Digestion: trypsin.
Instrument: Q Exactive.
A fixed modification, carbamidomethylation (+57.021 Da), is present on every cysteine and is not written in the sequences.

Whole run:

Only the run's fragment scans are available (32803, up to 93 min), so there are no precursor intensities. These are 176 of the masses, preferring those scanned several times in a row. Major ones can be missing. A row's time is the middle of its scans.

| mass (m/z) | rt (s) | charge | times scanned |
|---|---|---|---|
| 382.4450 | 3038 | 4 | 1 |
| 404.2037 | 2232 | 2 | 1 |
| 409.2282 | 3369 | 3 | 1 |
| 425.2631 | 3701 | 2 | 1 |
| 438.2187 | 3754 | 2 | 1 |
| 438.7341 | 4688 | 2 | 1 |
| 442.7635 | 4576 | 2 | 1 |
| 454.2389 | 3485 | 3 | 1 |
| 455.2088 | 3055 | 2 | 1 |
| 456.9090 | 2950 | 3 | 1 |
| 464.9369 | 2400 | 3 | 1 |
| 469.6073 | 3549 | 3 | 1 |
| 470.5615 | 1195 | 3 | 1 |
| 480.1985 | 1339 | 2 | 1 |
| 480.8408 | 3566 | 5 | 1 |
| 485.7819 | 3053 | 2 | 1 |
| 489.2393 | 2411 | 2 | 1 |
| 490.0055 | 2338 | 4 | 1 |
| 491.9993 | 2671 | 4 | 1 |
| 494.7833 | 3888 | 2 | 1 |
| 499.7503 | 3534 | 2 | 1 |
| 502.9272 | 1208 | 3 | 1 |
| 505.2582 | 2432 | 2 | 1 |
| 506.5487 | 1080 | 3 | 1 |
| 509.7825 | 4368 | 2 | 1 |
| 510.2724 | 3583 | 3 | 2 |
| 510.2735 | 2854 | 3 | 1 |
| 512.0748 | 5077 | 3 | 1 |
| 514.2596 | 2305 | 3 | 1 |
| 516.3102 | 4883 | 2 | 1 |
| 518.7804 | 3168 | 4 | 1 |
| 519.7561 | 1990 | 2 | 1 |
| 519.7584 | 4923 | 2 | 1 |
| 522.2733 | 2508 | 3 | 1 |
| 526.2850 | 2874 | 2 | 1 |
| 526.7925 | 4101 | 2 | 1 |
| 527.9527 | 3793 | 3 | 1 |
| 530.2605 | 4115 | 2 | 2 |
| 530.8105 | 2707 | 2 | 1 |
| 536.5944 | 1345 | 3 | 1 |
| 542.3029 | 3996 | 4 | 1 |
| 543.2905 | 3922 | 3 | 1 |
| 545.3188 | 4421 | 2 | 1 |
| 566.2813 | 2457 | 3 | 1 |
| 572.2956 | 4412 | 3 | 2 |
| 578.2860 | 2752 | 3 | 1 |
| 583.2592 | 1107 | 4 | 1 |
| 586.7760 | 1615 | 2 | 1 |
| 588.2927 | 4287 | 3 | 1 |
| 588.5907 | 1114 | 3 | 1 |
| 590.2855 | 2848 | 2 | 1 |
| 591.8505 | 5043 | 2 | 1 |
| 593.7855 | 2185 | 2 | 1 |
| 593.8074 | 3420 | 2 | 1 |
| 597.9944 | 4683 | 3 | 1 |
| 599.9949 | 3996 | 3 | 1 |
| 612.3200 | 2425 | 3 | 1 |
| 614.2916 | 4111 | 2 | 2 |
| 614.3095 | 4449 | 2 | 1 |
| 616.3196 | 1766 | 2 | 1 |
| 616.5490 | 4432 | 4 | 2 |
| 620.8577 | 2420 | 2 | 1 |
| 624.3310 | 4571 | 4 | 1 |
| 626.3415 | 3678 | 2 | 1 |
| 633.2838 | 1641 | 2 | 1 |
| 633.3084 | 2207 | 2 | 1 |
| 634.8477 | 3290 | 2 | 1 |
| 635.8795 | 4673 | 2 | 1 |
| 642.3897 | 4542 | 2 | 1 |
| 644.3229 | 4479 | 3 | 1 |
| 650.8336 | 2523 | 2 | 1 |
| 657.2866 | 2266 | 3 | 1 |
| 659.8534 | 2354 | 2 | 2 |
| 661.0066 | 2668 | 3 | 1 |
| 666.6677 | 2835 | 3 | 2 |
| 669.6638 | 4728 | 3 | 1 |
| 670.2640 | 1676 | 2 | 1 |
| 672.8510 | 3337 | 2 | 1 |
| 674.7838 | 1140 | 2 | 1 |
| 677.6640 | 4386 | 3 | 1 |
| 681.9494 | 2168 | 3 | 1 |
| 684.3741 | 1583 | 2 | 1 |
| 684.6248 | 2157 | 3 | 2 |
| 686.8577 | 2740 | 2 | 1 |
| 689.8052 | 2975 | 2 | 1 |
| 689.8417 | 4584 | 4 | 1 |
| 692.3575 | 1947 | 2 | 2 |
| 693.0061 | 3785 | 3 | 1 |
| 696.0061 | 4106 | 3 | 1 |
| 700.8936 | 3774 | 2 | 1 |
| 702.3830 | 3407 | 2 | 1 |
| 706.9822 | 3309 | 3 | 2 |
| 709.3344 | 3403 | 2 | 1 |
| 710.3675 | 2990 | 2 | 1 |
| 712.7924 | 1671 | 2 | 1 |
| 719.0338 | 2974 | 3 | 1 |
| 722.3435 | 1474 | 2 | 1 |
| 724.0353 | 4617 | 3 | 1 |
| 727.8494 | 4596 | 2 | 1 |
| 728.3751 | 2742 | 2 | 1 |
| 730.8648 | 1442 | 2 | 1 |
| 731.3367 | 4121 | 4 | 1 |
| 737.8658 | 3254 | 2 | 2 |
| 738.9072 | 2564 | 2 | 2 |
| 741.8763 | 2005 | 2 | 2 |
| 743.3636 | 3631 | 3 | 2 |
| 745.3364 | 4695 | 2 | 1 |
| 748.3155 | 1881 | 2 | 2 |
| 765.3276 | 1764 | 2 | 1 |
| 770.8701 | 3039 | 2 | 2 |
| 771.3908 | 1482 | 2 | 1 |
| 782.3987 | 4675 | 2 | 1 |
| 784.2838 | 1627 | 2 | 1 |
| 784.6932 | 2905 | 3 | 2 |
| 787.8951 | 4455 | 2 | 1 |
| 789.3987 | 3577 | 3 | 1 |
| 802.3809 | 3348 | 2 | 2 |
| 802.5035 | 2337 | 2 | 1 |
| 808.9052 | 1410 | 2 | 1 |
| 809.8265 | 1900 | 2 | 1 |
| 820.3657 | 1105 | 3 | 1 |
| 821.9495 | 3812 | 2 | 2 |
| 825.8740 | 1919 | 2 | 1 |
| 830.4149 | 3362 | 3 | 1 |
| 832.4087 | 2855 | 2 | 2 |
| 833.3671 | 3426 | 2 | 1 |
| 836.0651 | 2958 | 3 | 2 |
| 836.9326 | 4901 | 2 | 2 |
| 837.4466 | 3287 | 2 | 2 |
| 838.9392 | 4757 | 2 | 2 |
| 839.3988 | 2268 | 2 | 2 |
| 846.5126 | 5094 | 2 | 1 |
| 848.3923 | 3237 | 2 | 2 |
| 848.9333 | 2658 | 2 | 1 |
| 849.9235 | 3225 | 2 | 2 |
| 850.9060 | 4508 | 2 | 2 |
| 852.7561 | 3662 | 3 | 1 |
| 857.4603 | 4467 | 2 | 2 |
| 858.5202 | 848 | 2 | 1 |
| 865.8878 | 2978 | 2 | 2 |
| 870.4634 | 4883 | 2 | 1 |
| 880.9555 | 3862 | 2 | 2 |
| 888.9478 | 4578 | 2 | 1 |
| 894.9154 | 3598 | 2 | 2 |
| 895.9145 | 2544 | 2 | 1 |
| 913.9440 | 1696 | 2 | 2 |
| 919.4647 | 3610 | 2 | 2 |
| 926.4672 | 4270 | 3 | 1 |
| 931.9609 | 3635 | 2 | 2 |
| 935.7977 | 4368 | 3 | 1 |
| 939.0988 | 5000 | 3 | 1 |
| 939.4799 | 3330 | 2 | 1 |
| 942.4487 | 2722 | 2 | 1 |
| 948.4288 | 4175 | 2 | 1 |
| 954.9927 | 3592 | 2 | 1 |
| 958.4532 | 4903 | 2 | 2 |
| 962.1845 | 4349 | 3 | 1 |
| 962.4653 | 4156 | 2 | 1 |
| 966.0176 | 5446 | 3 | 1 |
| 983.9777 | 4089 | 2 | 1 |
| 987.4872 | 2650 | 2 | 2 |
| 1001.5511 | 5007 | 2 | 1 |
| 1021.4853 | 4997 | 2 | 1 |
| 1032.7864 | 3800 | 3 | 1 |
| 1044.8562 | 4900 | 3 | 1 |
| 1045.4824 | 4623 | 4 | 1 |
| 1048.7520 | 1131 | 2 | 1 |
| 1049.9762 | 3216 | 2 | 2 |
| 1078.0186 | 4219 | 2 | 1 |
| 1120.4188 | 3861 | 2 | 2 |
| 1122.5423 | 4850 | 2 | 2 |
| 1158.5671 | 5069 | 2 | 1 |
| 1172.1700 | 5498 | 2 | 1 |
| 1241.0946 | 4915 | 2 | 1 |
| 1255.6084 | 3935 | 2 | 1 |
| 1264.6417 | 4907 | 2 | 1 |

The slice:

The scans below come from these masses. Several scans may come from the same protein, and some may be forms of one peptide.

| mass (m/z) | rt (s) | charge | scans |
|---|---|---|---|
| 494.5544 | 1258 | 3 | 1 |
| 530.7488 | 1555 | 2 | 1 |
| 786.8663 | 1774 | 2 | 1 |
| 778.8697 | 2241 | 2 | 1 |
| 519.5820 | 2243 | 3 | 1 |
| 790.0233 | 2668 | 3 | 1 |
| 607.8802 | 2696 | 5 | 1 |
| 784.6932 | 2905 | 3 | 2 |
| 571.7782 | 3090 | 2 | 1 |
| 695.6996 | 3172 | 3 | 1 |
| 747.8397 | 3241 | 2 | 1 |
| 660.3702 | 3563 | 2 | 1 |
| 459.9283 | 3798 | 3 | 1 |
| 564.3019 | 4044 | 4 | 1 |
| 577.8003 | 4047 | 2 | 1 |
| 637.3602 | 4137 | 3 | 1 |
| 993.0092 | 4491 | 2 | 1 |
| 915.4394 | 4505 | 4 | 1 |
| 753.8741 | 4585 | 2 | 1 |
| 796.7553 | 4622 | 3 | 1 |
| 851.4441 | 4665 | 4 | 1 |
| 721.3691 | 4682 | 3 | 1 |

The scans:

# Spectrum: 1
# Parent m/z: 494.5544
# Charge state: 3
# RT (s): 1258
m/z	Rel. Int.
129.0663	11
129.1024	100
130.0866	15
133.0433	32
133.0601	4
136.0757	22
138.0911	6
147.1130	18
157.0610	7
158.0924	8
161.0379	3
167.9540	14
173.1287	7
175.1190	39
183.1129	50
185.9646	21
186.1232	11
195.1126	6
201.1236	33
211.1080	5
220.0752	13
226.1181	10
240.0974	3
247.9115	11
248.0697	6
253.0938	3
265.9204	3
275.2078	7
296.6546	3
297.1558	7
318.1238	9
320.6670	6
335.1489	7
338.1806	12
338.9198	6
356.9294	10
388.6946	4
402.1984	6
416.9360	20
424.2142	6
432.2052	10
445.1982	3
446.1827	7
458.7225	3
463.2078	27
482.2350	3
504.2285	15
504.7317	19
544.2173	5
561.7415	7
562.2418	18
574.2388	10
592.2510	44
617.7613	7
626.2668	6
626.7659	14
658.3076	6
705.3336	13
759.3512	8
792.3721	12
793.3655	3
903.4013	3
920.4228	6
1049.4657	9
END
What each peak is: y1 +R = 175.1190, y2 +C = 335.1489, y3 +P = 432.2052, y6++ +TSR = 388.6946, y7++ +A = 424.2142, y8++ +C = 504.2285, y9++ +D = 561.7415, y10++ +E = 626.2668, y1-NH3 = 158.0924, y2-NH3 = 318.1238, y5-NH3 = 658.3076, y6-NH3 = 759.3512, b2-H2O = 211.1080, a2 = 201.1236, C(cam) immonium = 133.0433, y8++ isotope = 504.7317, y9++ isotope = 562.2418, y10++ isotope = 626.7659
Rank 1: EVEDCATSRPCR with an M+2 precursor
Assignment confidence: 90%

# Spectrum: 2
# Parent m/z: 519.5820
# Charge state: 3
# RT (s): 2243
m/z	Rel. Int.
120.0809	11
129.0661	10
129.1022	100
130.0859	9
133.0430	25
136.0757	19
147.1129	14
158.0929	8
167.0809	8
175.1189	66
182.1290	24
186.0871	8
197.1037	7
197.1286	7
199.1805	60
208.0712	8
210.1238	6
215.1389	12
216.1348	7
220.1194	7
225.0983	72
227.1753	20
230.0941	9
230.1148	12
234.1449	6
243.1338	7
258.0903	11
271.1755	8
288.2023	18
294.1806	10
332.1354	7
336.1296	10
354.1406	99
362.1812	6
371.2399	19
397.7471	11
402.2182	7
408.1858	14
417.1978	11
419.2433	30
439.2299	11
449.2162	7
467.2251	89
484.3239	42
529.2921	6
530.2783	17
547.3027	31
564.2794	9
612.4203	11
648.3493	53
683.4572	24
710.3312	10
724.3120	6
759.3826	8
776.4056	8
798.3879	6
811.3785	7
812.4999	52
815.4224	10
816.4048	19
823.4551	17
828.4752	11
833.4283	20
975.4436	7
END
What each peak is: y1 +R = 175.1189, y2 +I = 288.2023, y3 +M = 419.2433, y3++ = 210.1238, y4 +Q = 547.3027, y5 +T = 648.3493, y6 +Q = 776.4056, y7 +G = 833.4283, b2 +SH = 225.0983, b3 +E = 354.1406, b4 +L = 467.2251, b5 +P = 564.2794, b6 +C = 724.3120, y1-NH3 = 158.0929, y2-NH3 = 271.1755, y3-NH3 = 402.2182, y4-H2O = 529.2921, y4-NH3 = 530.2783, y6-NH3 = 759.3826, y7-H2O = 815.4224, y7-NH3 = 816.4048, y8-H2O = 975.4436, b3-H2O = 336.1296, b4-H2O = 449.2162, a2 = 197.1037, a4 = 439.2299, int(GQ) = 186.0871, int(EL-CO) = 215.1389, int(PC-CO) = 230.0941, int(QT) = 230.1148, int(EL) = 243.1338, int(PC) = 258.0903, C(cam) immonium = 133.0430
Rank 1: SHELPCGQTQMIR
Assignment confidence: 99%

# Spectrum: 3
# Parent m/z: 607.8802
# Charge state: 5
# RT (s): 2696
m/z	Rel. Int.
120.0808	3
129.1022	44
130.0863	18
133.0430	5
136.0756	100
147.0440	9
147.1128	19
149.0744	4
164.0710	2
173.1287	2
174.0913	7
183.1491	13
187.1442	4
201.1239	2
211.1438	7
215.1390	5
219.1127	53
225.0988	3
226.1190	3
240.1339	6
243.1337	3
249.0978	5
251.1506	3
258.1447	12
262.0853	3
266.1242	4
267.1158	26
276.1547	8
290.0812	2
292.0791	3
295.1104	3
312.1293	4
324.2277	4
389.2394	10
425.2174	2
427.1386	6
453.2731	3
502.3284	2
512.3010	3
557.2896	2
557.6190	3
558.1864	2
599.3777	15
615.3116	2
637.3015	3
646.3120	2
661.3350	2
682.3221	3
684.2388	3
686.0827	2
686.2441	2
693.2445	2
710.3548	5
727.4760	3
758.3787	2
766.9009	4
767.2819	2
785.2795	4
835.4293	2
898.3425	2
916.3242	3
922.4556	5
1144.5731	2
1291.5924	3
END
What each peak is: y1 +K = 147.1128, y2 +E = 276.1547, y3 +L = 389.2394, y4 +I = 502.3284, y5 +P = 599.3777, y6 +K = 727.4760, y10 = 1291.5924, y10++ = 646.3120, y11++ +K = 710.3548, y12++ +L = 766.9009, y13++ +H = 835.4293, y13+++ = 557.2896, y15++ +SS = 922.4556, y15+++ = 615.3116, b2 +YM = 295.1104, y1-H2O = 129.1022, y1-NH3 = 130.0863, y2-H2O = 258.1447, y10-H2O++ = 637.3015, y12-NH3++ = 758.3787, a2 = 267.1158, a3 = 427.1386, int(IS-CO) = 173.1287, int(PI-CO) = 183.1491, int(TI-CO) = 187.1442, int(IS) = 201.1239, int(PI) = 211.1438, int(TI) = 215.1390, int(SH) = 225.0988, int(LE) = 243.1337, int(HL) = 251.1506, int(CE-CO) = 262.0853, int(HQ) = 266.1242, int(CE) = 290.0812, int(MC) = 292.0791, int(SSH) = 312.1293, int(PIL) = 324.2277, int(ISSH) = 425.2174, int(PILE) = 453.2731, C(cam) immonium = 133.0430, Y immonium = 136.0756, y13+++ isotope = 557.6190
Rank 1: YMCEHQETISSHLKECCDKPILEK
Assignment confidence: 99%

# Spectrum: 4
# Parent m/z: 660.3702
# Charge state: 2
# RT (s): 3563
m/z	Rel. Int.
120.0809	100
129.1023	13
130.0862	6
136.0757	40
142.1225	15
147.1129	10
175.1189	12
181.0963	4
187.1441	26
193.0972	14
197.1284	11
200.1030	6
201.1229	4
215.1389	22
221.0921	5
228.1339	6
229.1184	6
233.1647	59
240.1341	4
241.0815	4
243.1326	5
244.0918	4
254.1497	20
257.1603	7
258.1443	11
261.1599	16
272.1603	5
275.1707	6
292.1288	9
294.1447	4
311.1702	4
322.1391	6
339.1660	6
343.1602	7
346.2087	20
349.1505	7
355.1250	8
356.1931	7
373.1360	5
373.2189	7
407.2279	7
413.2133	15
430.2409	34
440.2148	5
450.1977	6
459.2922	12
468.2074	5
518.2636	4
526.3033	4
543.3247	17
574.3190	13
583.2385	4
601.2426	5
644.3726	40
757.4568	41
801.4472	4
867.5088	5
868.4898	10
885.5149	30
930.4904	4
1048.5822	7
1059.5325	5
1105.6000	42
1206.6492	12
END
What each peak is: y1 +R = 175.1189, y3 +PT = 373.2189, y4 +G = 430.2409, y5 +I = 543.3247, y6 +T = 644.3726, y7 +L = 757.4568, y8 +Q = 885.5149, y9 +Y = 1048.5822, y10 +G = 1105.6000, y11 +T = 1206.6492, b2 +IT = 215.1389, b3 +G = 272.1603, y3-NH3 = 356.1931, y4-NH3 = 413.2133, y5-NH3 = 526.3033, y8-H2O = 867.5088, y8-NH3 = 868.4898, b2-H2O = 197.1284, b3-H2O = 254.1497, b9-NH3 = 930.4904, a2 = 187.1441, int(GY-CO) = 193.0972, int(GY) = 221.0921, int(YQ) = 292.1288, int(TGY) = 322.1391, int(GYQ) = 349.1505, int(TGYQ) = 450.1977, Y immonium = 136.0757
Rank 1: ITGYQLTIGPTR
Assignment confidence: 99%

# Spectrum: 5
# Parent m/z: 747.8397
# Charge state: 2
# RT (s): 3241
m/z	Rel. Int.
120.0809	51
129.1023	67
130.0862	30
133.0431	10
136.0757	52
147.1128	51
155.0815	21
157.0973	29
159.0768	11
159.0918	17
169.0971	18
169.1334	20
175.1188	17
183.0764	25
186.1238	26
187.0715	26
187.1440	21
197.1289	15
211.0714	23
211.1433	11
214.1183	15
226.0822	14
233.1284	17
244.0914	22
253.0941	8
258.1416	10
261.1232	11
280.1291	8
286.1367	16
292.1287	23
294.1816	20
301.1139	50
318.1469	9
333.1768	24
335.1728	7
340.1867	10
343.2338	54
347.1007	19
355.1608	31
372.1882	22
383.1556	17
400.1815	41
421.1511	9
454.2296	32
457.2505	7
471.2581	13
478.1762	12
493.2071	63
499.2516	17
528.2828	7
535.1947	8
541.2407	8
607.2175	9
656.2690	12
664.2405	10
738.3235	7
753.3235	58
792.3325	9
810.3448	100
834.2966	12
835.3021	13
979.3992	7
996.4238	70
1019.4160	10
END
What each peak is: y1 +K = 147.1128, y3 +GE = 333.1768, y4 +C = 493.2071, y5 +Y = 656.2690, y6 +P = 753.3235, y7 +G = 810.3448, y8 +W = 996.4238, b2 +VG = 157.0973, b3 +E = 286.1367, b4 +N = 400.1815, b5 +V = 499.2516, y1-NH3 = 130.0862, y7-H2O = 792.3325, y8-NH3 = 979.3992, b4-NH3 = 383.1556, a2 = 129.1023, a3 = 258.1416, a4 = 372.1882, a5 = 471.2581, int(GP) = 155.0815, int(GE-CO) = 159.0768, int(NV-CO) = 186.1238, int(GE) = 187.0715, int(NV) = 214.1183, int(EN-H2O) = 226.0822, int(PY-CO) = 233.1284, int(EN) = 244.0914, int(PY) = 261.1232, int(GEN) = 301.1139, int(GPY) = 318.1469, int(CGE) = 347.1007, int(PYC) = 421.1511, int(GPYC) = 478.1762, int(PYCGE) = 607.2175, C(cam) immonium = 133.0431, Y immonium = 136.0757, W immonium = 159.0918
Rank 1: VGENVWGPYCGEK
Assignment confidence: 99%

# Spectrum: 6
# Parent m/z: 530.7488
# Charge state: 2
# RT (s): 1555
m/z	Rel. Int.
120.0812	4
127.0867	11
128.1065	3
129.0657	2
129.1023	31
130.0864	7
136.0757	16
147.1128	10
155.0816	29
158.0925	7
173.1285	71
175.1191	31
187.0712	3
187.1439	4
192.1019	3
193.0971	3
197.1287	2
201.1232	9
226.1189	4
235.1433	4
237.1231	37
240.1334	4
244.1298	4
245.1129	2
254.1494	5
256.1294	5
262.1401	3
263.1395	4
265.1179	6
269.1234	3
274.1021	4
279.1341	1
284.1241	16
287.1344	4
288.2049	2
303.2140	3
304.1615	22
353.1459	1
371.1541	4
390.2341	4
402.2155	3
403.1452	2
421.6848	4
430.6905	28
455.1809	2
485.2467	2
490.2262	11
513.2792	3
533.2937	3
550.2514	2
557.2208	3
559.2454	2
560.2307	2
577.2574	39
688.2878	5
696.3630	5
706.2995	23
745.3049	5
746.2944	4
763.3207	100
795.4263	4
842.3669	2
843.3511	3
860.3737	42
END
What each peak is: y1 +R = 175.1191, y2 +E = 304.1615, y4 +GE = 490.2262, y5 +S = 577.2574, y6 +E = 706.2995, y7 +G = 763.3207, y8 +P = 860.3737, y8++ = 430.6905, b2 +SL = 201.1232, y1-NH3 = 158.0925, y2-NH3 = 287.1344, y5-H2O = 559.2454, y5-NH3 = 560.2307, y6-H2O = 688.2878, y7-H2O = 745.3049, y7-NH3 = 746.2944, y8-H2O = 842.3669, y8-NH3 = 843.3511, y8-H2O++ = 421.6848, a2 = 173.1285, int(PG-CO) = 127.0867, int(PG) = 155.0816, int(GE) = 187.0712, int(GES) = 274.1021, int(PGE) = 284.1241, int(PGES) = 371.1541, int(ESGE) = 403.1452, int(PGESGE) = 557.2208
Rank 1: SLPGESGEER
Assignment confidence: 99%

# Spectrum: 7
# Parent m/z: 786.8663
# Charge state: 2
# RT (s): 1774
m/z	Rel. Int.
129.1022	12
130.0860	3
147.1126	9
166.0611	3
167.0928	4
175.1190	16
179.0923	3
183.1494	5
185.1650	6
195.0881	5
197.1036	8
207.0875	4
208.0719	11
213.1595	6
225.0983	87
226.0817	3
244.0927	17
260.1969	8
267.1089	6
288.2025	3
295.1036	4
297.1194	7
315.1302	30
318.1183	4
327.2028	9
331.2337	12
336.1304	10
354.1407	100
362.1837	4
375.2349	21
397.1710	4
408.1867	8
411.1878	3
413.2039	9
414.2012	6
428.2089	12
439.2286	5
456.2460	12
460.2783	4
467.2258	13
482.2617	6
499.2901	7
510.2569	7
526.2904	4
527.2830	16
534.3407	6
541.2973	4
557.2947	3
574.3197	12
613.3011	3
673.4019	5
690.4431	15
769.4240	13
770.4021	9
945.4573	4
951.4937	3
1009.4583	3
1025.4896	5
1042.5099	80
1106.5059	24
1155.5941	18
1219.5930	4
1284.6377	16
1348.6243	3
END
Relative to scan 2, the neutral mass is about 15.99 Da heavier. The peaks in common include that scan's b2, b3, b4, y1 and y2.
What each peak is: y1 +R = 175.1190, y2 +I = 288.2025, y8 = 1009.4583, y9 +P = 1106.5059, y10 +L = 1219.5930, y11 +E = 1348.6243, b2 +SH = 225.0983, b3 +E = 354.1407, b4 +L = 467.2258, y8-CH4SO = 945.4573, y9-CH4SO = 1042.5099, y10-CH4SO = 1155.5941, y11-CH4SO = 1284.6377, b2-H2O = 207.0875, b3-H2O = 336.1304, a2 = 197.1036, a4 = 439.2286
Rank 1: SHELPCGQTQM[+15.9949]IR
Assignment confidence: 99%

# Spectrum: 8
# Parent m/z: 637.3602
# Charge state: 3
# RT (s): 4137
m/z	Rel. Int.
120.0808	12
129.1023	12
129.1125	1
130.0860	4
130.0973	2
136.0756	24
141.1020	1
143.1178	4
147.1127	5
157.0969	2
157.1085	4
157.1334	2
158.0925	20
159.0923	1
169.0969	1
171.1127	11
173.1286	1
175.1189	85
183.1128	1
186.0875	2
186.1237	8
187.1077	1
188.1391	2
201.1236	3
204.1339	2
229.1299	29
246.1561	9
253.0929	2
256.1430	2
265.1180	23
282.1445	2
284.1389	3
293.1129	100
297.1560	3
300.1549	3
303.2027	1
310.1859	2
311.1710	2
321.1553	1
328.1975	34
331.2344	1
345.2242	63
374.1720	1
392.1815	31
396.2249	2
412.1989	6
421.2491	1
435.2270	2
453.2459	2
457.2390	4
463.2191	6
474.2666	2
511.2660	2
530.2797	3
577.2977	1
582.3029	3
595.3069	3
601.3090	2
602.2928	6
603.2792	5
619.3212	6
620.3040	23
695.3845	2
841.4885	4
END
What each peak is: y1 +K = 147.1127, y3 +AI = 331.2344, y7 = 841.4885, y7++ = 421.2491, b2 +VG = 157.0969, y1-NH3 = 130.0860, b7-NH3++ = 311.1710, b10-NH3++ = 453.2459, a2 = 129.1023, a3 = 186.1237, F immonium = 120.0808, W immonium = 159.0923
Rank 1: VGGKPAQVGQFPWQVAIK
Assignment confidence: 25%

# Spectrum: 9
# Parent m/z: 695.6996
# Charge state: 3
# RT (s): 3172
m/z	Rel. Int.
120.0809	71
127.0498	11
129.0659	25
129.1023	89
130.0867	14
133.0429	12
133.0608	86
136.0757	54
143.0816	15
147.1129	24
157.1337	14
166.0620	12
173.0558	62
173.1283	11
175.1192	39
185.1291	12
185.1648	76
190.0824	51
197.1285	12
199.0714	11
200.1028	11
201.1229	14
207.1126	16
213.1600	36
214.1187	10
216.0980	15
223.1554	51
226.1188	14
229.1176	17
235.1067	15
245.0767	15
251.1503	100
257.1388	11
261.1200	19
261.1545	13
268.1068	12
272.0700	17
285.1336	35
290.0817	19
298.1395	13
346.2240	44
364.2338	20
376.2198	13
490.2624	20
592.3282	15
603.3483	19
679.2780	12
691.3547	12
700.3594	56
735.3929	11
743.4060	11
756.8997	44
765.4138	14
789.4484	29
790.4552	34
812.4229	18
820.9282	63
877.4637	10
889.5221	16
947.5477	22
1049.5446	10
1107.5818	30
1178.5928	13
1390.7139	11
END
What each peak is: y1 +N = 133.0608, y2 +G = 190.0824, y3 +A = 261.1200, b2 +HL = 251.1503, b3 +L = 364.2338, b12++ = 700.3594, b13++ +L = 756.8997, b14++ +Q = 820.9282, b15++ +L = 877.4637, y2-NH3 = 173.0558, b3-H2O = 346.2240, b12-H2O++ = 691.3547, b14-NH3++ = 812.4229, a2 = 223.1554, int(AAG) = 200.1028
Rank 1: HLLHTVNRPDSELQLAAGN
Assignment confidence: 99%

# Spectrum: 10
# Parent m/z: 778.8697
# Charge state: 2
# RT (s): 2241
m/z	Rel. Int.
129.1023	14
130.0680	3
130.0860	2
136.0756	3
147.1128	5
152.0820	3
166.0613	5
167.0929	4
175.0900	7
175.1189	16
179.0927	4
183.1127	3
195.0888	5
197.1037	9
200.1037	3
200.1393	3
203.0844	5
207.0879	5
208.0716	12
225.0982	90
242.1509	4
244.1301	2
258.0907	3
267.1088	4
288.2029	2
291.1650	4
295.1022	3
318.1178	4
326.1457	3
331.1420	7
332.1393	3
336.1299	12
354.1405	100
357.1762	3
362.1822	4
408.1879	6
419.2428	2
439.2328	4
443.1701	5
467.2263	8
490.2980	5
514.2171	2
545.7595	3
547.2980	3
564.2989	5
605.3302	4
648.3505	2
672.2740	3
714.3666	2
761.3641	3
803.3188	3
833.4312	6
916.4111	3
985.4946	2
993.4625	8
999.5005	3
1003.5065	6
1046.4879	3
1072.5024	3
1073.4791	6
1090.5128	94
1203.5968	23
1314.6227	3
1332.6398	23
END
Same neutral mass as scan 2, in a different charge state and at about the same time. The peaks in common include scan 2's b3, b4, y1, y2, y3, y4, y5 and y7.
What each peak is: y1 +R = 175.1189, y2 +I = 288.2029, y3 +M = 419.2428, y4 +Q = 547.2980, y5 +T = 648.3505, y7 +GQ = 833.4312, y8 +C = 993.4625, y9 +P = 1090.5128, y9++ = 545.7595, y10 +L = 1203.5968, y11 +E = 1332.6398, b2 +SH = 225.0982, b3 +E = 354.1405, b4 +L = 467.2263, y9-H2O = 1072.5024, y9-NH3 = 1073.4791, y11-H2O = 1314.6227, b2-H2O = 207.0879, b3-H2O = 336.1299, a2 = 197.1037, a3 = 326.1457, a4 = 439.2328, int(PC) = 258.0907, int(HE) = 267.1088, int(PCGQ) = 443.1701, int(PCGQTQ) = 672.2740
Rank 1: SHELPCGQTQMIR
Assignment confidence: 99%

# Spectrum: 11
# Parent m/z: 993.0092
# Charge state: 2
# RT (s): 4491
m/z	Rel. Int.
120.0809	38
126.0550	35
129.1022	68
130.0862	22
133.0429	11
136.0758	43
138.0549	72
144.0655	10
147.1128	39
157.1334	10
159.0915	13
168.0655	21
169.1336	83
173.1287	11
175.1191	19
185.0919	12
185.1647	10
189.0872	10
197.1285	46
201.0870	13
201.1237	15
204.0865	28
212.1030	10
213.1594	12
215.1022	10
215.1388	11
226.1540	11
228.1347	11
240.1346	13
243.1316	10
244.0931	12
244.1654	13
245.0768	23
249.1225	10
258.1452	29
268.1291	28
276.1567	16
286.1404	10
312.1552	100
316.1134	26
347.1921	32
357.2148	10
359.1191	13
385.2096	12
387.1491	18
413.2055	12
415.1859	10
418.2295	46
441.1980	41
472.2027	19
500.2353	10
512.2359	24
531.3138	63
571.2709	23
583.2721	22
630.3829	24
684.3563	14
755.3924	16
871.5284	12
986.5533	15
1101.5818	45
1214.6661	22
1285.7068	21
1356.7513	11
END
What each peak is: y1 +K = 147.1128, y2 +E = 276.1567, y3 +A = 347.1921, y4 +A = 418.2295, y5 +L = 531.3138, y6 +V = 630.3829, y8 +QL = 871.5284, y9 +D = 986.5533, y10 +N[+0.9840] = 1101.5818, y11 +L = 1214.6661, y12 +A = 1285.7068, y13 +A = 1356.7513, b2 +TS = 189.0872, b3 +P = 286.1404, b4 +V = 385.2096, b5 +D = 500.2353, y1-H2O = 129.1022, y1-NH3 = 130.0862, b3-H2O = 268.1291, a3 = 258.1452, a4 = 357.2148, int(PVD) = 312.1552, int(DEA) = 316.1134, int(N[+0.9840]DQ) = 359.1191, int(DEAA) = 387.1491, int(VDEA) = 415.1859, int(PVDE) = 441.1980, int(LN[+0.9840]DQ) = 472.2027, int(PVDEA) = 512.2359, int(PVDEAA) = 583.2721
Rank 1: TSPVDEAALN[+0.9840]DQLVLAAEK
Assignment confidence: 99%

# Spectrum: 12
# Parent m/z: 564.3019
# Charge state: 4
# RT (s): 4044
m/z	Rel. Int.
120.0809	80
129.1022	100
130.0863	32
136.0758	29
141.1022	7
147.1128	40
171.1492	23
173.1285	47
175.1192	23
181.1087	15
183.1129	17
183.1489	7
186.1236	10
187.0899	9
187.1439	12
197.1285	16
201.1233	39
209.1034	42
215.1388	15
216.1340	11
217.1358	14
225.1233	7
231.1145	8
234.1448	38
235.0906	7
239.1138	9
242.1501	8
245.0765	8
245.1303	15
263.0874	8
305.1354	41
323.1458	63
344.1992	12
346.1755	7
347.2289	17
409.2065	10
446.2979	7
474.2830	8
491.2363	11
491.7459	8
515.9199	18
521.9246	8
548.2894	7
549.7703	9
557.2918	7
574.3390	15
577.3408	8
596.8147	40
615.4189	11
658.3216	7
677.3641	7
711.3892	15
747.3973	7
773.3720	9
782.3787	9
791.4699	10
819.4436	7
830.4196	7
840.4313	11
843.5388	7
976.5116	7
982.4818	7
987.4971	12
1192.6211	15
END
What each peak is: y1 +K = 147.1128, y2 +S = 234.1448, y3 +L = 347.2289, y4 +V = 446.2979, y5 +M = 577.3408, y7 +TI = 791.4699, b2 +HA = 209.1034, b3 +N = 323.1458, b5 +PA = 491.2363, b12++ = 658.3216, b14++ +FT = 782.3787, b14+++ = 521.9246, y1-H2O = 129.1022, y1-NH3 = 130.0863, y2-H2O = 216.1340, y4-NH3++ = 215.1388, b3-H2O = 305.1354, b14-H2O++ = 773.3720, a2 = 181.1087, int(LS-CO) = 173.1285, int(LS-H2O) = 183.1129, int(LS) = 201.1233, int(IM-CO) = 217.1358, int(MV) = 231.1145, int(TH) = 239.1138, int(DE) = 245.0765, int(IM) = 245.1303, int(IMV) = 344.1992, F immonium = 120.0809
Rank 1: HANPATKDEITHFTIMVLSK with an M+1 precursor
Assignment confidence: 90%

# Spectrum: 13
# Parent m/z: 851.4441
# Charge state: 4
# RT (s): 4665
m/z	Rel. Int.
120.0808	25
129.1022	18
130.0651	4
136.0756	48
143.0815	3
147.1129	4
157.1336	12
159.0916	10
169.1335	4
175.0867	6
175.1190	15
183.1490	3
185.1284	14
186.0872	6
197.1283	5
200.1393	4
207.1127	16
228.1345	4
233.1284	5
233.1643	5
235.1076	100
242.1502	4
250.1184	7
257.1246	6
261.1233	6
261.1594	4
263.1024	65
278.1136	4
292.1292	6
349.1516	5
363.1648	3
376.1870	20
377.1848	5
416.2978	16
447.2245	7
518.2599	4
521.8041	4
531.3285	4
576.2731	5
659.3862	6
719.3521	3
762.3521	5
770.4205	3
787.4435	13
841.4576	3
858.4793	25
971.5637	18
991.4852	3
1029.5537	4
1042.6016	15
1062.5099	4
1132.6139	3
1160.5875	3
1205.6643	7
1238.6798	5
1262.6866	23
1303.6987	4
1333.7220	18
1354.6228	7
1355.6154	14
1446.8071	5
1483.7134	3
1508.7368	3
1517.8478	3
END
What each peak is: y1 +R = 175.1190, y3 +KL = 416.2978, y4 +D = 531.3285, y5 +Q = 659.3862, y6 +Q = 787.4435, y7 +A = 858.4793, y8 +L = 971.5637, y9 +A = 1042.6016, y9++ = 521.8041, y10 +Y = 1205.6643, y11 +G = 1262.6866, y12 +A = 1333.7220, y13 +I = 1446.8071, y14 +A = 1517.8478, y23++ = 1303.6987, b2 +DF = 263.1024, b3 +L = 376.1870, b4 +A = 447.2245, b5 +A = 518.2599, b12++ = 719.3521, y3-NH3++ = 200.1393, y6-NH3 = 770.4205, y7-NH3 = 841.4576, a2 = 235.1076, int(AA) = 143.0815, int(LA-CO) = 157.1336, int(LA) = 185.1284, int(AN) = 186.0872, int(NL) = 228.1345, int(PY-CO) = 233.1284, int(FL-CO) = 233.1643, int(LQ) = 242.1502, int(NY-CO) = 250.1184, int(QQ) = 257.1246, int(PY) = 261.1233, int(FL) = 261.1594, int(NY) = 278.1136, int(AGY) = 292.1292, int(ANY) = 349.1516, int(AGYA) = 363.1648, F immonium = 120.0808, Y immonium = 136.0756
Rank 1: DFLAANYMNLQRPYSVAIAGYALAQQDKLR with an M+2 precursor
Assignment confidence: 98%

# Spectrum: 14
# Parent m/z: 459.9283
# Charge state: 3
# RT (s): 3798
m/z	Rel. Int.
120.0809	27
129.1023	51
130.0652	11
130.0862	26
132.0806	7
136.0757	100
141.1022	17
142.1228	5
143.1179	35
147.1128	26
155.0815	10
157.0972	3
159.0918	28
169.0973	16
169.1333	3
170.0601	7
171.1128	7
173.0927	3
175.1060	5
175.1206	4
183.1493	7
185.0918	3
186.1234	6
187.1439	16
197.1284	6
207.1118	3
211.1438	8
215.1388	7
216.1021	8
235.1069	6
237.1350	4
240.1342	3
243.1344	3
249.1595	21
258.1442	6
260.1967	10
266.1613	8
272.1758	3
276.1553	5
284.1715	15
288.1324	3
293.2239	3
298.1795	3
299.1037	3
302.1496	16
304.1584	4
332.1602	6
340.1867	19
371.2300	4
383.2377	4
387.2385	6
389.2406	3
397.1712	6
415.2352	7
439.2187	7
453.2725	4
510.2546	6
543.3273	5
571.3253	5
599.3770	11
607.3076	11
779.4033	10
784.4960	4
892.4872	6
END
What each peak is: y1 +K = 147.1128, y2 +I = 260.1967, y3++ +L = 187.1439, y7 = 892.4872, y1-H2O = 129.1023, y1-NH3 = 130.0862, b3-NH3++ = 171.1128, F immonium = 120.0809
Rank 1: KTKQDFQELIK
Assignment confidence: 40%

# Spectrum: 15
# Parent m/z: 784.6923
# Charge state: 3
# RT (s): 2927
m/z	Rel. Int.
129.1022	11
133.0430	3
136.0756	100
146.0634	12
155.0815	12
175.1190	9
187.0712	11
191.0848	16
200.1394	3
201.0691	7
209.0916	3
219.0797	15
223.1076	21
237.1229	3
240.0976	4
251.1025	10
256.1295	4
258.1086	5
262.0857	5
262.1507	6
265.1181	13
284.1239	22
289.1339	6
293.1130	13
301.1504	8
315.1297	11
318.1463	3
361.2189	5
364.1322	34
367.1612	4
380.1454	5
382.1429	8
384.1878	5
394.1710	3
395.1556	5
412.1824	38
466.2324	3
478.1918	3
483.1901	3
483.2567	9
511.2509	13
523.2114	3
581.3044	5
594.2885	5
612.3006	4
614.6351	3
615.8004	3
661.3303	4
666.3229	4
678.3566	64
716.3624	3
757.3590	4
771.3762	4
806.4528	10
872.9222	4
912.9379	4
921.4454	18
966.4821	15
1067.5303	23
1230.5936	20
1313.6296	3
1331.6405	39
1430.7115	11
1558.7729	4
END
What each peak is: y1 +R = 175.1190, y2 +S = 262.1507, y3 +V = 361.2189, y5 +GY = 581.3044, y6 +P = 678.3566, y7 +K = 806.4528, y8 +C = 966.4821, y9 +T = 1067.5303, y10 +Y = 1230.5936, y10++ = 615.8004, y11 +T = 1331.6405, y11++ = 666.3229, y12 +V = 1430.7115, y13 +Q = 1558.7729, y15++ +GE = 872.9222, y16++ +P = 921.4454, b2 +MS = 219.0797, b3 +Y = 382.1429, y6-NH3 = 661.3303, y11-H2O = 1313.6296, y13-NH3++ = 771.3762, y16-NH3++ = 912.9379, b2-H2O = 201.0691, b3-H2O = 364.1322, a2 = 191.0848, int(PG) = 155.0815, int(GE) = 187.0712, int(SY-CO) = 223.1076, int(TY-CO) = 237.1229, int(EQ-H2O) = 240.0976, int(SY) = 251.1025, int(EQ) = 258.1086, int(TC) = 262.0857, int(TY) = 265.1181, int(EPG) = 284.1239, int(CK) = 289.1339, int(YE) = 293.1130, int(GEQ) = 315.1297, int(PGY) = 318.1463, int(SYE) = 380.1454, int(PGEQ) = 412.1824, int(PGEQV) = 511.2509, int(PGEQVT) = 612.3006, C(cam) immonium = 133.0430, Y immonium = 136.0756
Rank 1: MSYEPGEQVTYTCKPGYVSR
Assignment confidence: 99%

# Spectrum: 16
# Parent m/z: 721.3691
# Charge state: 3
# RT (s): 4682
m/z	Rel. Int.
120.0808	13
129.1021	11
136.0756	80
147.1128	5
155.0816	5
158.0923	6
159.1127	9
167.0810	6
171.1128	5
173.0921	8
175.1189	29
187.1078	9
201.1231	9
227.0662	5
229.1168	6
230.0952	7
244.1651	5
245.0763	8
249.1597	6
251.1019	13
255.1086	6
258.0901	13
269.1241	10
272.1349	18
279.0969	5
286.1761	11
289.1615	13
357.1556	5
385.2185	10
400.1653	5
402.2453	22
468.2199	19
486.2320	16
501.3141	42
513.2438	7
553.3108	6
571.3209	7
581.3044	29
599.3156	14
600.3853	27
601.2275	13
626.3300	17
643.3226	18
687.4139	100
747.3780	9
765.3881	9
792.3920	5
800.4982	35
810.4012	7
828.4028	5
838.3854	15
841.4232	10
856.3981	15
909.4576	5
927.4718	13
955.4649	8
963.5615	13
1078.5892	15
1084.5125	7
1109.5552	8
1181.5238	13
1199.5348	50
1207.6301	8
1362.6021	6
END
What each peak is: y1 +R = 175.1189, y2 +N = 289.1615, y3 +L = 402.2453, y4 +V = 501.3141, y5 +V = 600.3853, y6 +S = 687.4139, y7 +L = 800.4982, y8 +Y = 963.5615, y9 +D = 1078.5892, y10 +E = 1207.6301, b4 = 486.2320, b5 +L = 599.3156, b7 +PC = 856.3981, b8 +V = 955.4649, b9 +E = 1084.5125, b10 +D = 1199.5348, b11 +Y = 1362.6021, y1-NH3 = 158.0923, y2-NH3 = 272.1349, y3-NH3 = 385.2185, b4-H2O = 468.2199, b5-H2O = 581.3044, b7-H2O = 838.3854, b10-H2O = 1181.5238, a2 = 173.0921, a5 = 571.3209, a7 = 828.4028, a8 = 927.4718, int(SV-CO) = 159.1127, int(SV) = 187.1078, int(LS) = 201.1231, int(ED-H2O) = 227.0662, int(VE) = 229.1168, int(PC-CO) = 230.0952, int(ED) = 245.0763, int(DY-CO) = 251.1019, int(PC) = 258.0901, int(DY) = 279.0969, int(SVV) = 286.1761, int(PCVED) = 601.2275, Y immonium = 136.0756
Rank 1: EAERLPCVEDYLSVVLNR
Assignment confidence: 99%

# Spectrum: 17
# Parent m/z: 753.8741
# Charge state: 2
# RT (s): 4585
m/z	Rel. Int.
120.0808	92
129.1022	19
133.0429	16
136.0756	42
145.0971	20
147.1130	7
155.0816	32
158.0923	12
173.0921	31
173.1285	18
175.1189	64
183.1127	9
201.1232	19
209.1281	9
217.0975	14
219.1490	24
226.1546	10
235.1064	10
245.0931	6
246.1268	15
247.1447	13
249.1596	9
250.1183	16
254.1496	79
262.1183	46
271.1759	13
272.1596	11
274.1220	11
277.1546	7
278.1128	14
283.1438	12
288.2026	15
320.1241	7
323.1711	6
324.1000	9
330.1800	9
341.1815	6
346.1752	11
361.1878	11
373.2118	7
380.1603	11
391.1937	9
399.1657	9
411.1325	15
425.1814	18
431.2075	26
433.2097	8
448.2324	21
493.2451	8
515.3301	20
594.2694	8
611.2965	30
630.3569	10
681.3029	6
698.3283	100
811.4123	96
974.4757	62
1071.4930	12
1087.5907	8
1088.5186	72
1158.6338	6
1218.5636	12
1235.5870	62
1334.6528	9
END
What each peak is: y1 +R = 175.1189, y2 +I = 288.2026, y3 +C = 448.2324, y4 +Y = 611.2965, y5 +S = 698.3283, y6 +L = 811.4123, y7 +Y = 974.4757, y8 +N = 1088.5186, y9 +F = 1235.5870, y10 +V = 1334.6528, b2 +AT = 173.0921, b3 +V = 272.1596, y1-NH3 = 158.0923, y2-NH3 = 271.1759, y3-NH3 = 431.2075, y4-NH3 = 594.2694, y5-NH3 = 681.3029, y8-NH3 = 1071.4930, y9-NH3 = 1218.5636, b2-H2O = 155.0816, b3-H2O = 254.1496, a2 = 145.0971, int(TV-CO) = 173.1285, int(TV-H2O) = 183.1127, int(TV) = 201.1232, int(VF-CO) = 219.1490, int(CI-CO) = 246.1268, int(VF) = 247.1447, int(YL-CO) = 249.1596, int(NY-CO) = 250.1183, int(FN) = 262.1183, int(CI) = 274.1220, int(YL) = 277.1546, int(NY) = 278.1128, int(YC) = 324.1000, int(VFN) = 361.1878, int(SYC) = 411.1325, int(FNY) = 425.1814, F immonium = 120.0808, C(cam) immonium = 133.0429, Y immonium = 136.0756
Rank 1: ATVFNYLSYCIR
Assignment confidence: 99%

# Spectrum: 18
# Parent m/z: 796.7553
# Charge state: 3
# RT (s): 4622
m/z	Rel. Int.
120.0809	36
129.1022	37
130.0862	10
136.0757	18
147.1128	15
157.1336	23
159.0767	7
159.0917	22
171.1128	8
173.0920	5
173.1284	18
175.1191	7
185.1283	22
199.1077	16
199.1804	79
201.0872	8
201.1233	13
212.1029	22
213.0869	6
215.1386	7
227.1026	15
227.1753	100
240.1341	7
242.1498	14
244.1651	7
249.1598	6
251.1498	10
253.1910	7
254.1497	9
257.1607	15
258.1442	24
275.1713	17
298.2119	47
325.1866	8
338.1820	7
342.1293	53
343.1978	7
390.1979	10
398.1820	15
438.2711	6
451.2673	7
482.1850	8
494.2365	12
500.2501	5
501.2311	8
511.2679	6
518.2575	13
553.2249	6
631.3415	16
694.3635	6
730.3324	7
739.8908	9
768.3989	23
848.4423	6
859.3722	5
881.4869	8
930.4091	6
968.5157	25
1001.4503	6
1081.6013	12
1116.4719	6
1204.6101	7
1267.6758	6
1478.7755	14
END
What each peak is: y1 +K = 147.1128, y2 +Q = 275.1713, y3 +D = 390.1979, y4 +Q = 518.2575, y5 +L = 631.3415, y6 +H = 768.3989, y7 +L = 881.4869, y8 +S = 968.5157, y9 +L = 1081.6013, y10 +W = 1267.6758, y12 +PN = 1478.7755, y12++ = 739.8908, b2 +LL = 227.1753, b3 +A = 298.2119, y1-H2O = 129.1022, y1-NH3 = 130.0862, y2-H2O = 257.1607, y2-NH3 = 258.1442, y4-H2O = 500.2501, y4-NH3 = 501.2311, a2 = 199.1804, int(LA-CO) = 157.1336, int(GT) = 159.0767, int(LG) = 171.1128, int(LS-CO) = 173.1284, int(LA) = 185.1283, int(TP) = 199.1077, int(LS) = 201.1233, int(PN) = 212.1029, int(DP) = 213.0869, int(PE) = 227.1026, int(LQ) = 242.1498, int(LH) = 251.1498, int(SLH) = 338.1820, int(PED) = 342.1293, int(ALGT) = 343.1978, int(PNW) = 398.1820, int(LSLH) = 451.2673, int(HLQD) = 494.2365, int(PNWL) = 511.2679, int(PEDPN) = 553.2249, W immonium = 159.0917
Rank 1: LLALGTPEDPNWLSLHLQDQK
Assignment confidence: 99%

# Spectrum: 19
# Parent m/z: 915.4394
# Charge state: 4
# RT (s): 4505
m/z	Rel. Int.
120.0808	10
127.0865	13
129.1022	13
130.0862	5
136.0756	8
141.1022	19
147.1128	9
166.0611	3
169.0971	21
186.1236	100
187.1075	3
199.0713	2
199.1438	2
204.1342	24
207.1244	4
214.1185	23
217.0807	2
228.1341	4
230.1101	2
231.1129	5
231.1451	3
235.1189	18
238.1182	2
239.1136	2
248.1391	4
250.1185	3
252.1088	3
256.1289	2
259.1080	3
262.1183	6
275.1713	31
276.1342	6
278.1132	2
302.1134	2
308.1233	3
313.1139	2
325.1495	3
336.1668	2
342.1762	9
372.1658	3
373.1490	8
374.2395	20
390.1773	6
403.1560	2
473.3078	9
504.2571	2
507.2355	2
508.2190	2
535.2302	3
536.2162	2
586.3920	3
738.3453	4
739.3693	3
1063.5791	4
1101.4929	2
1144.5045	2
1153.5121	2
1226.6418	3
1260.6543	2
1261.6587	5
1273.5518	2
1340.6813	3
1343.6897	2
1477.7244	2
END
What each peak is: y1 +K = 147.1128, y2 +G = 204.1342, y3 +A = 275.1713, y4 +V = 374.2395, y5 +V = 473.3078, y6 +I = 586.3920, y11 = 1063.5791, y12 +Y = 1226.6418, y13 +N = 1340.6813, y14++ +H = 739.3693, b2 +NV = 214.1185, b3 +Q = 342.1762, y1-H2O = 129.1022, y1-NH3 = 130.0862, y2-NH3 = 187.1075, b3-NH3 = 325.1495, a2 = 186.1236, int(TD-H2O) = 199.0713, int(VV) = 199.1438, int(PH-CO) = 207.1244, int(TD) = 217.0807, int(VQ) = 228.1341, int(PH) = 235.1189, int(HT) = 239.1136, int(QF-CO) = 248.1391, int(NY-CO) = 250.1185, int(HN) = 252.1088, int(FN) = 262.1183, int(QF) = 276.1342, int(NY) = 278.1132, int(PHT) = 336.1668, int(SFH) = 372.1658, int(QFN) = 390.1773, F immonium = 120.0808, Y immonium = 136.0756
Rank 1: NVQFNYPHTSVTDVTQNSFHNYFGGSEIVVAGK with an M+2 precursor
Assignment confidence: 35%
Alternative assignments: NVQFNYPHTSVTDVTQN[+0.9840]SFHNYFGGSEIVVAGK with an M+1 precursor (25%); NVQFN[+0.9840]YPHTSVTDVTQNSFHNYFGGSEIVVAGK with an M+1 precursor (20%); NVQFNYPHTSVTDVTQ[+0.9840]NSFHNYFGGSEIVVAGK with an M+1 precursor (5%)
The 1 Da shift has two readings: isotope or deamidation.

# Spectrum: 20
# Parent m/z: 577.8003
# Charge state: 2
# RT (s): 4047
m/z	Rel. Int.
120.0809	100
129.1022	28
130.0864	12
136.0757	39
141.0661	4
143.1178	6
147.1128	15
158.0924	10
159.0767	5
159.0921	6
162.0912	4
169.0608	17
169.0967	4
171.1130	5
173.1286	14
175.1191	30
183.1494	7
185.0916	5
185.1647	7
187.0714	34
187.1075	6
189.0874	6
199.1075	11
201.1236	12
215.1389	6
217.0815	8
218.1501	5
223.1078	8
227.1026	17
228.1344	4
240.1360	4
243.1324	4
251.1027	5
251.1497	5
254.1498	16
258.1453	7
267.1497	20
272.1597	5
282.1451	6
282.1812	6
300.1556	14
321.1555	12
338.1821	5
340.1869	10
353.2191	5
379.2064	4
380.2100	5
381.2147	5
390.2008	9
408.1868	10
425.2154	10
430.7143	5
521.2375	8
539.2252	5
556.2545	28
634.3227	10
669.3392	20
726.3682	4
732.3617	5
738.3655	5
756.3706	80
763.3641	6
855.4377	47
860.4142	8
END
What each peak is: y1 +R = 175.1191, y2 +Y = 338.1821, y3 +S = 425.2154, y4 +M = 556.2545, y5 +I = 669.3392, y6 +S = 756.3706, y7 +V = 855.4377, b2 +EG = 187.0714, b3 +I = 300.1556, y1-NH3 = 158.0924, y2-NH3 = 321.1555, y3-NH3 = 408.1868, y4-NH3 = 539.2252, y6-H2O = 738.3655, b2-H2O = 169.0608, b3-H2O = 282.1451, b4-H2O = 381.2147, a2 = 159.0767, a3 = 272.1597, int(GI-CO) = 143.1178, int(VS-H2O) = 169.0967, int(GI) = 171.1130, int(SI-CO) = 173.1286, int(VS) = 187.1075, int(SI) = 201.1236, int(SY-CO) = 223.1078, int(SY) = 251.1027, Y immonium = 136.0757
Rank 1: EGIVSIMSYR
Assignment confidence: 99%

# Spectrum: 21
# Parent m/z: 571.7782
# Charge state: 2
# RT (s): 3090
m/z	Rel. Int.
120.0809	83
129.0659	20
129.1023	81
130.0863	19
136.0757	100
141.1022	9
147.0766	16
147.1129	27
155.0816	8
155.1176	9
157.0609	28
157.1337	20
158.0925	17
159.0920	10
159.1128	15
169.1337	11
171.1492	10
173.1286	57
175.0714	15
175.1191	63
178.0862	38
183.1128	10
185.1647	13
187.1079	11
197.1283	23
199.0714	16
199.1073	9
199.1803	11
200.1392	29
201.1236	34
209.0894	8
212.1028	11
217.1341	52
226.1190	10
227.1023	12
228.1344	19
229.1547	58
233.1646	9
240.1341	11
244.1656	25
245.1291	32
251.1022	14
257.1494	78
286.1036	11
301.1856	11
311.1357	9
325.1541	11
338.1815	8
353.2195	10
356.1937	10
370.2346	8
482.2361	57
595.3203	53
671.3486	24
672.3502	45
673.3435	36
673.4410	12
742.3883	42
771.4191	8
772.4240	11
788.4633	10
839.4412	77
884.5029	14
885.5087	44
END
What each peak is: y1 +R = 175.1191, y2 +Y = 338.1815, y4 +GS = 482.2361, y5 +L = 595.3203, y6 +F = 742.3883, y7 +P = 839.4412, b2 +SS = 175.0714, y1-NH3 = 158.0925, b2-H2O = 157.0609, b3-H2O = 286.1036, a2 = 147.0766, F immonium = 120.0809, Y immonium = 136.0757
Rank 1: SSEPFLGSYR
Assignment confidence: 99%

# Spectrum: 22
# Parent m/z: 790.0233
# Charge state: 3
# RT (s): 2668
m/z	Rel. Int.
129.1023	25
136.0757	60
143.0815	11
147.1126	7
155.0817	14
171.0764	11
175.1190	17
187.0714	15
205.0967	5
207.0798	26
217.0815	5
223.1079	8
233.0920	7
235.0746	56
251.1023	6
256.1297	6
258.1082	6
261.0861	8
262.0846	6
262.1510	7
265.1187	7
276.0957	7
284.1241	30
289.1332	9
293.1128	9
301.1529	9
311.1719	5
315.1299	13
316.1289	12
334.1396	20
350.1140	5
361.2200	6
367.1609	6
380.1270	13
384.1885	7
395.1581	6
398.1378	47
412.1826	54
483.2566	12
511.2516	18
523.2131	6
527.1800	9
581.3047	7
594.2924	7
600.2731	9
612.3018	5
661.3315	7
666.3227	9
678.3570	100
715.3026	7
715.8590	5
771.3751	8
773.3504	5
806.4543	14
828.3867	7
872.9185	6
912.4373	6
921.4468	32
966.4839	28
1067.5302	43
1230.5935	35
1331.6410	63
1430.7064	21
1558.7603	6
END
Compared with scan 15, the neutral mass is about 15.99 Da heavier. Shared peaks include that scan's y9, y10, y11, y11++, y12, y13, y15++ and y16++. Shifted by that mass: that scan's b2 to 235.0746, b3 to 398.1378.
What each peak is: y1 +R = 175.1190, y2 +S = 262.1510, y3 +V = 361.2200, y5 +GY = 581.3047, y6 +P = 678.3570, y7 +K = 806.4543, y8 +C = 966.4839, y9 +T = 1067.5302, y10 +Y = 1230.5935, y11 +T = 1331.6410, y11++ = 666.3227, y12 +V = 1430.7064, y12++ = 715.8590, y13 +Q = 1558.7603, y15++ +GE = 872.9185, y16++ +P = 921.4468, b2 +M[+15.9949]S = 235.0746, b3 +Y = 398.1378, b4 +E = 527.1800, y6-NH3 = 661.3315, y13-NH3++ = 771.3751, y16-H2O++ = 912.4373, b2-CH4SO = 171.0764, b3-CH4SO = 334.1396, b3-H2O = 380.1270, a2 = 207.0798, int(PG) = 155.0817, int(GE) = 187.0714, int(SY-CO) = 223.1079, int(SY-H2O) = 233.0920, int(SY) = 251.1023, int(EQ) = 258.1082, int(TC) = 262.0846, int(TY) = 265.1187, int(EPG) = 284.1241, int(CK) = 289.1332, int(YE) = 293.1128, int(GEQ) = 315.1299, int(PGEQ) = 412.1826, int(PGEQV) = 511.2516, int(PGEQVT) = 612.3018, Y immonium = 136.0757
Rank 1: M[+15.9949]SYEPGEQVTYTCKPGYVSR
Assignment confidence: 99%

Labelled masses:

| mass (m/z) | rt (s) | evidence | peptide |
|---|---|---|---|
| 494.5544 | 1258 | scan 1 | EVEDCATSRPCR with an M+2 precursor |
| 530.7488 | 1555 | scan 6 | SLPGESGEER |
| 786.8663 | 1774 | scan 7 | SHELPCGQTQM[+15.9949]IR |
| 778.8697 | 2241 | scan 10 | SHELPCGQTQMIR |
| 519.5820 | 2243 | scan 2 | SHELPCGQTQMIR |
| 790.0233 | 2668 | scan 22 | M[+15.9949]SYEPGEQVTYTCKPGYVSR |
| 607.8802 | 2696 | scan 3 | YMCEHQETISSHLKECCDKPILEK |
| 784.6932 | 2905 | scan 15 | MSYEPGEQVTYTCKPGYVSR |
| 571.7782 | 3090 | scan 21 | SSEPFLGSYR |
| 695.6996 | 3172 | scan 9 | HLLHTVNRPDSELQLAAGN |
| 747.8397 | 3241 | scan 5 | VGENVWGPYCGEK |
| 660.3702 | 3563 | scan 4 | ITGYQLTIGPTR |
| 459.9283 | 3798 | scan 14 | KTKQDFQELIK (only a guess) |
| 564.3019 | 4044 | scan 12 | HANPATKDEITHFTIMVLSK with an M+1 precursor |
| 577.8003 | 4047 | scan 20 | EGIVSIMSYR |
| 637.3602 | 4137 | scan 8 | VGGKPAQVGQFPWQVAIK (only a guess) |
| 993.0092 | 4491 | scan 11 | TSPVDEAALN[+0.9840]DQLVLAAEK |
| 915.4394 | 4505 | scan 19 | NVQFNYPHTSVTDVTQNSFHNYFGGSEIVVAGK with an M+2 precursor (uncertain) |
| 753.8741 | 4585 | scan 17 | ATVFNYLSYCIR |
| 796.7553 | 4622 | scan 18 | LLALGTPEDPNWLSLHLQDQK |
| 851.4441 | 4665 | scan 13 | DFLAANYMNLQRPYSVAIAGYALAQQDKLR with an M+2 precursor |
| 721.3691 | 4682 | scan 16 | EAERLPCVEDYLSVVLNR |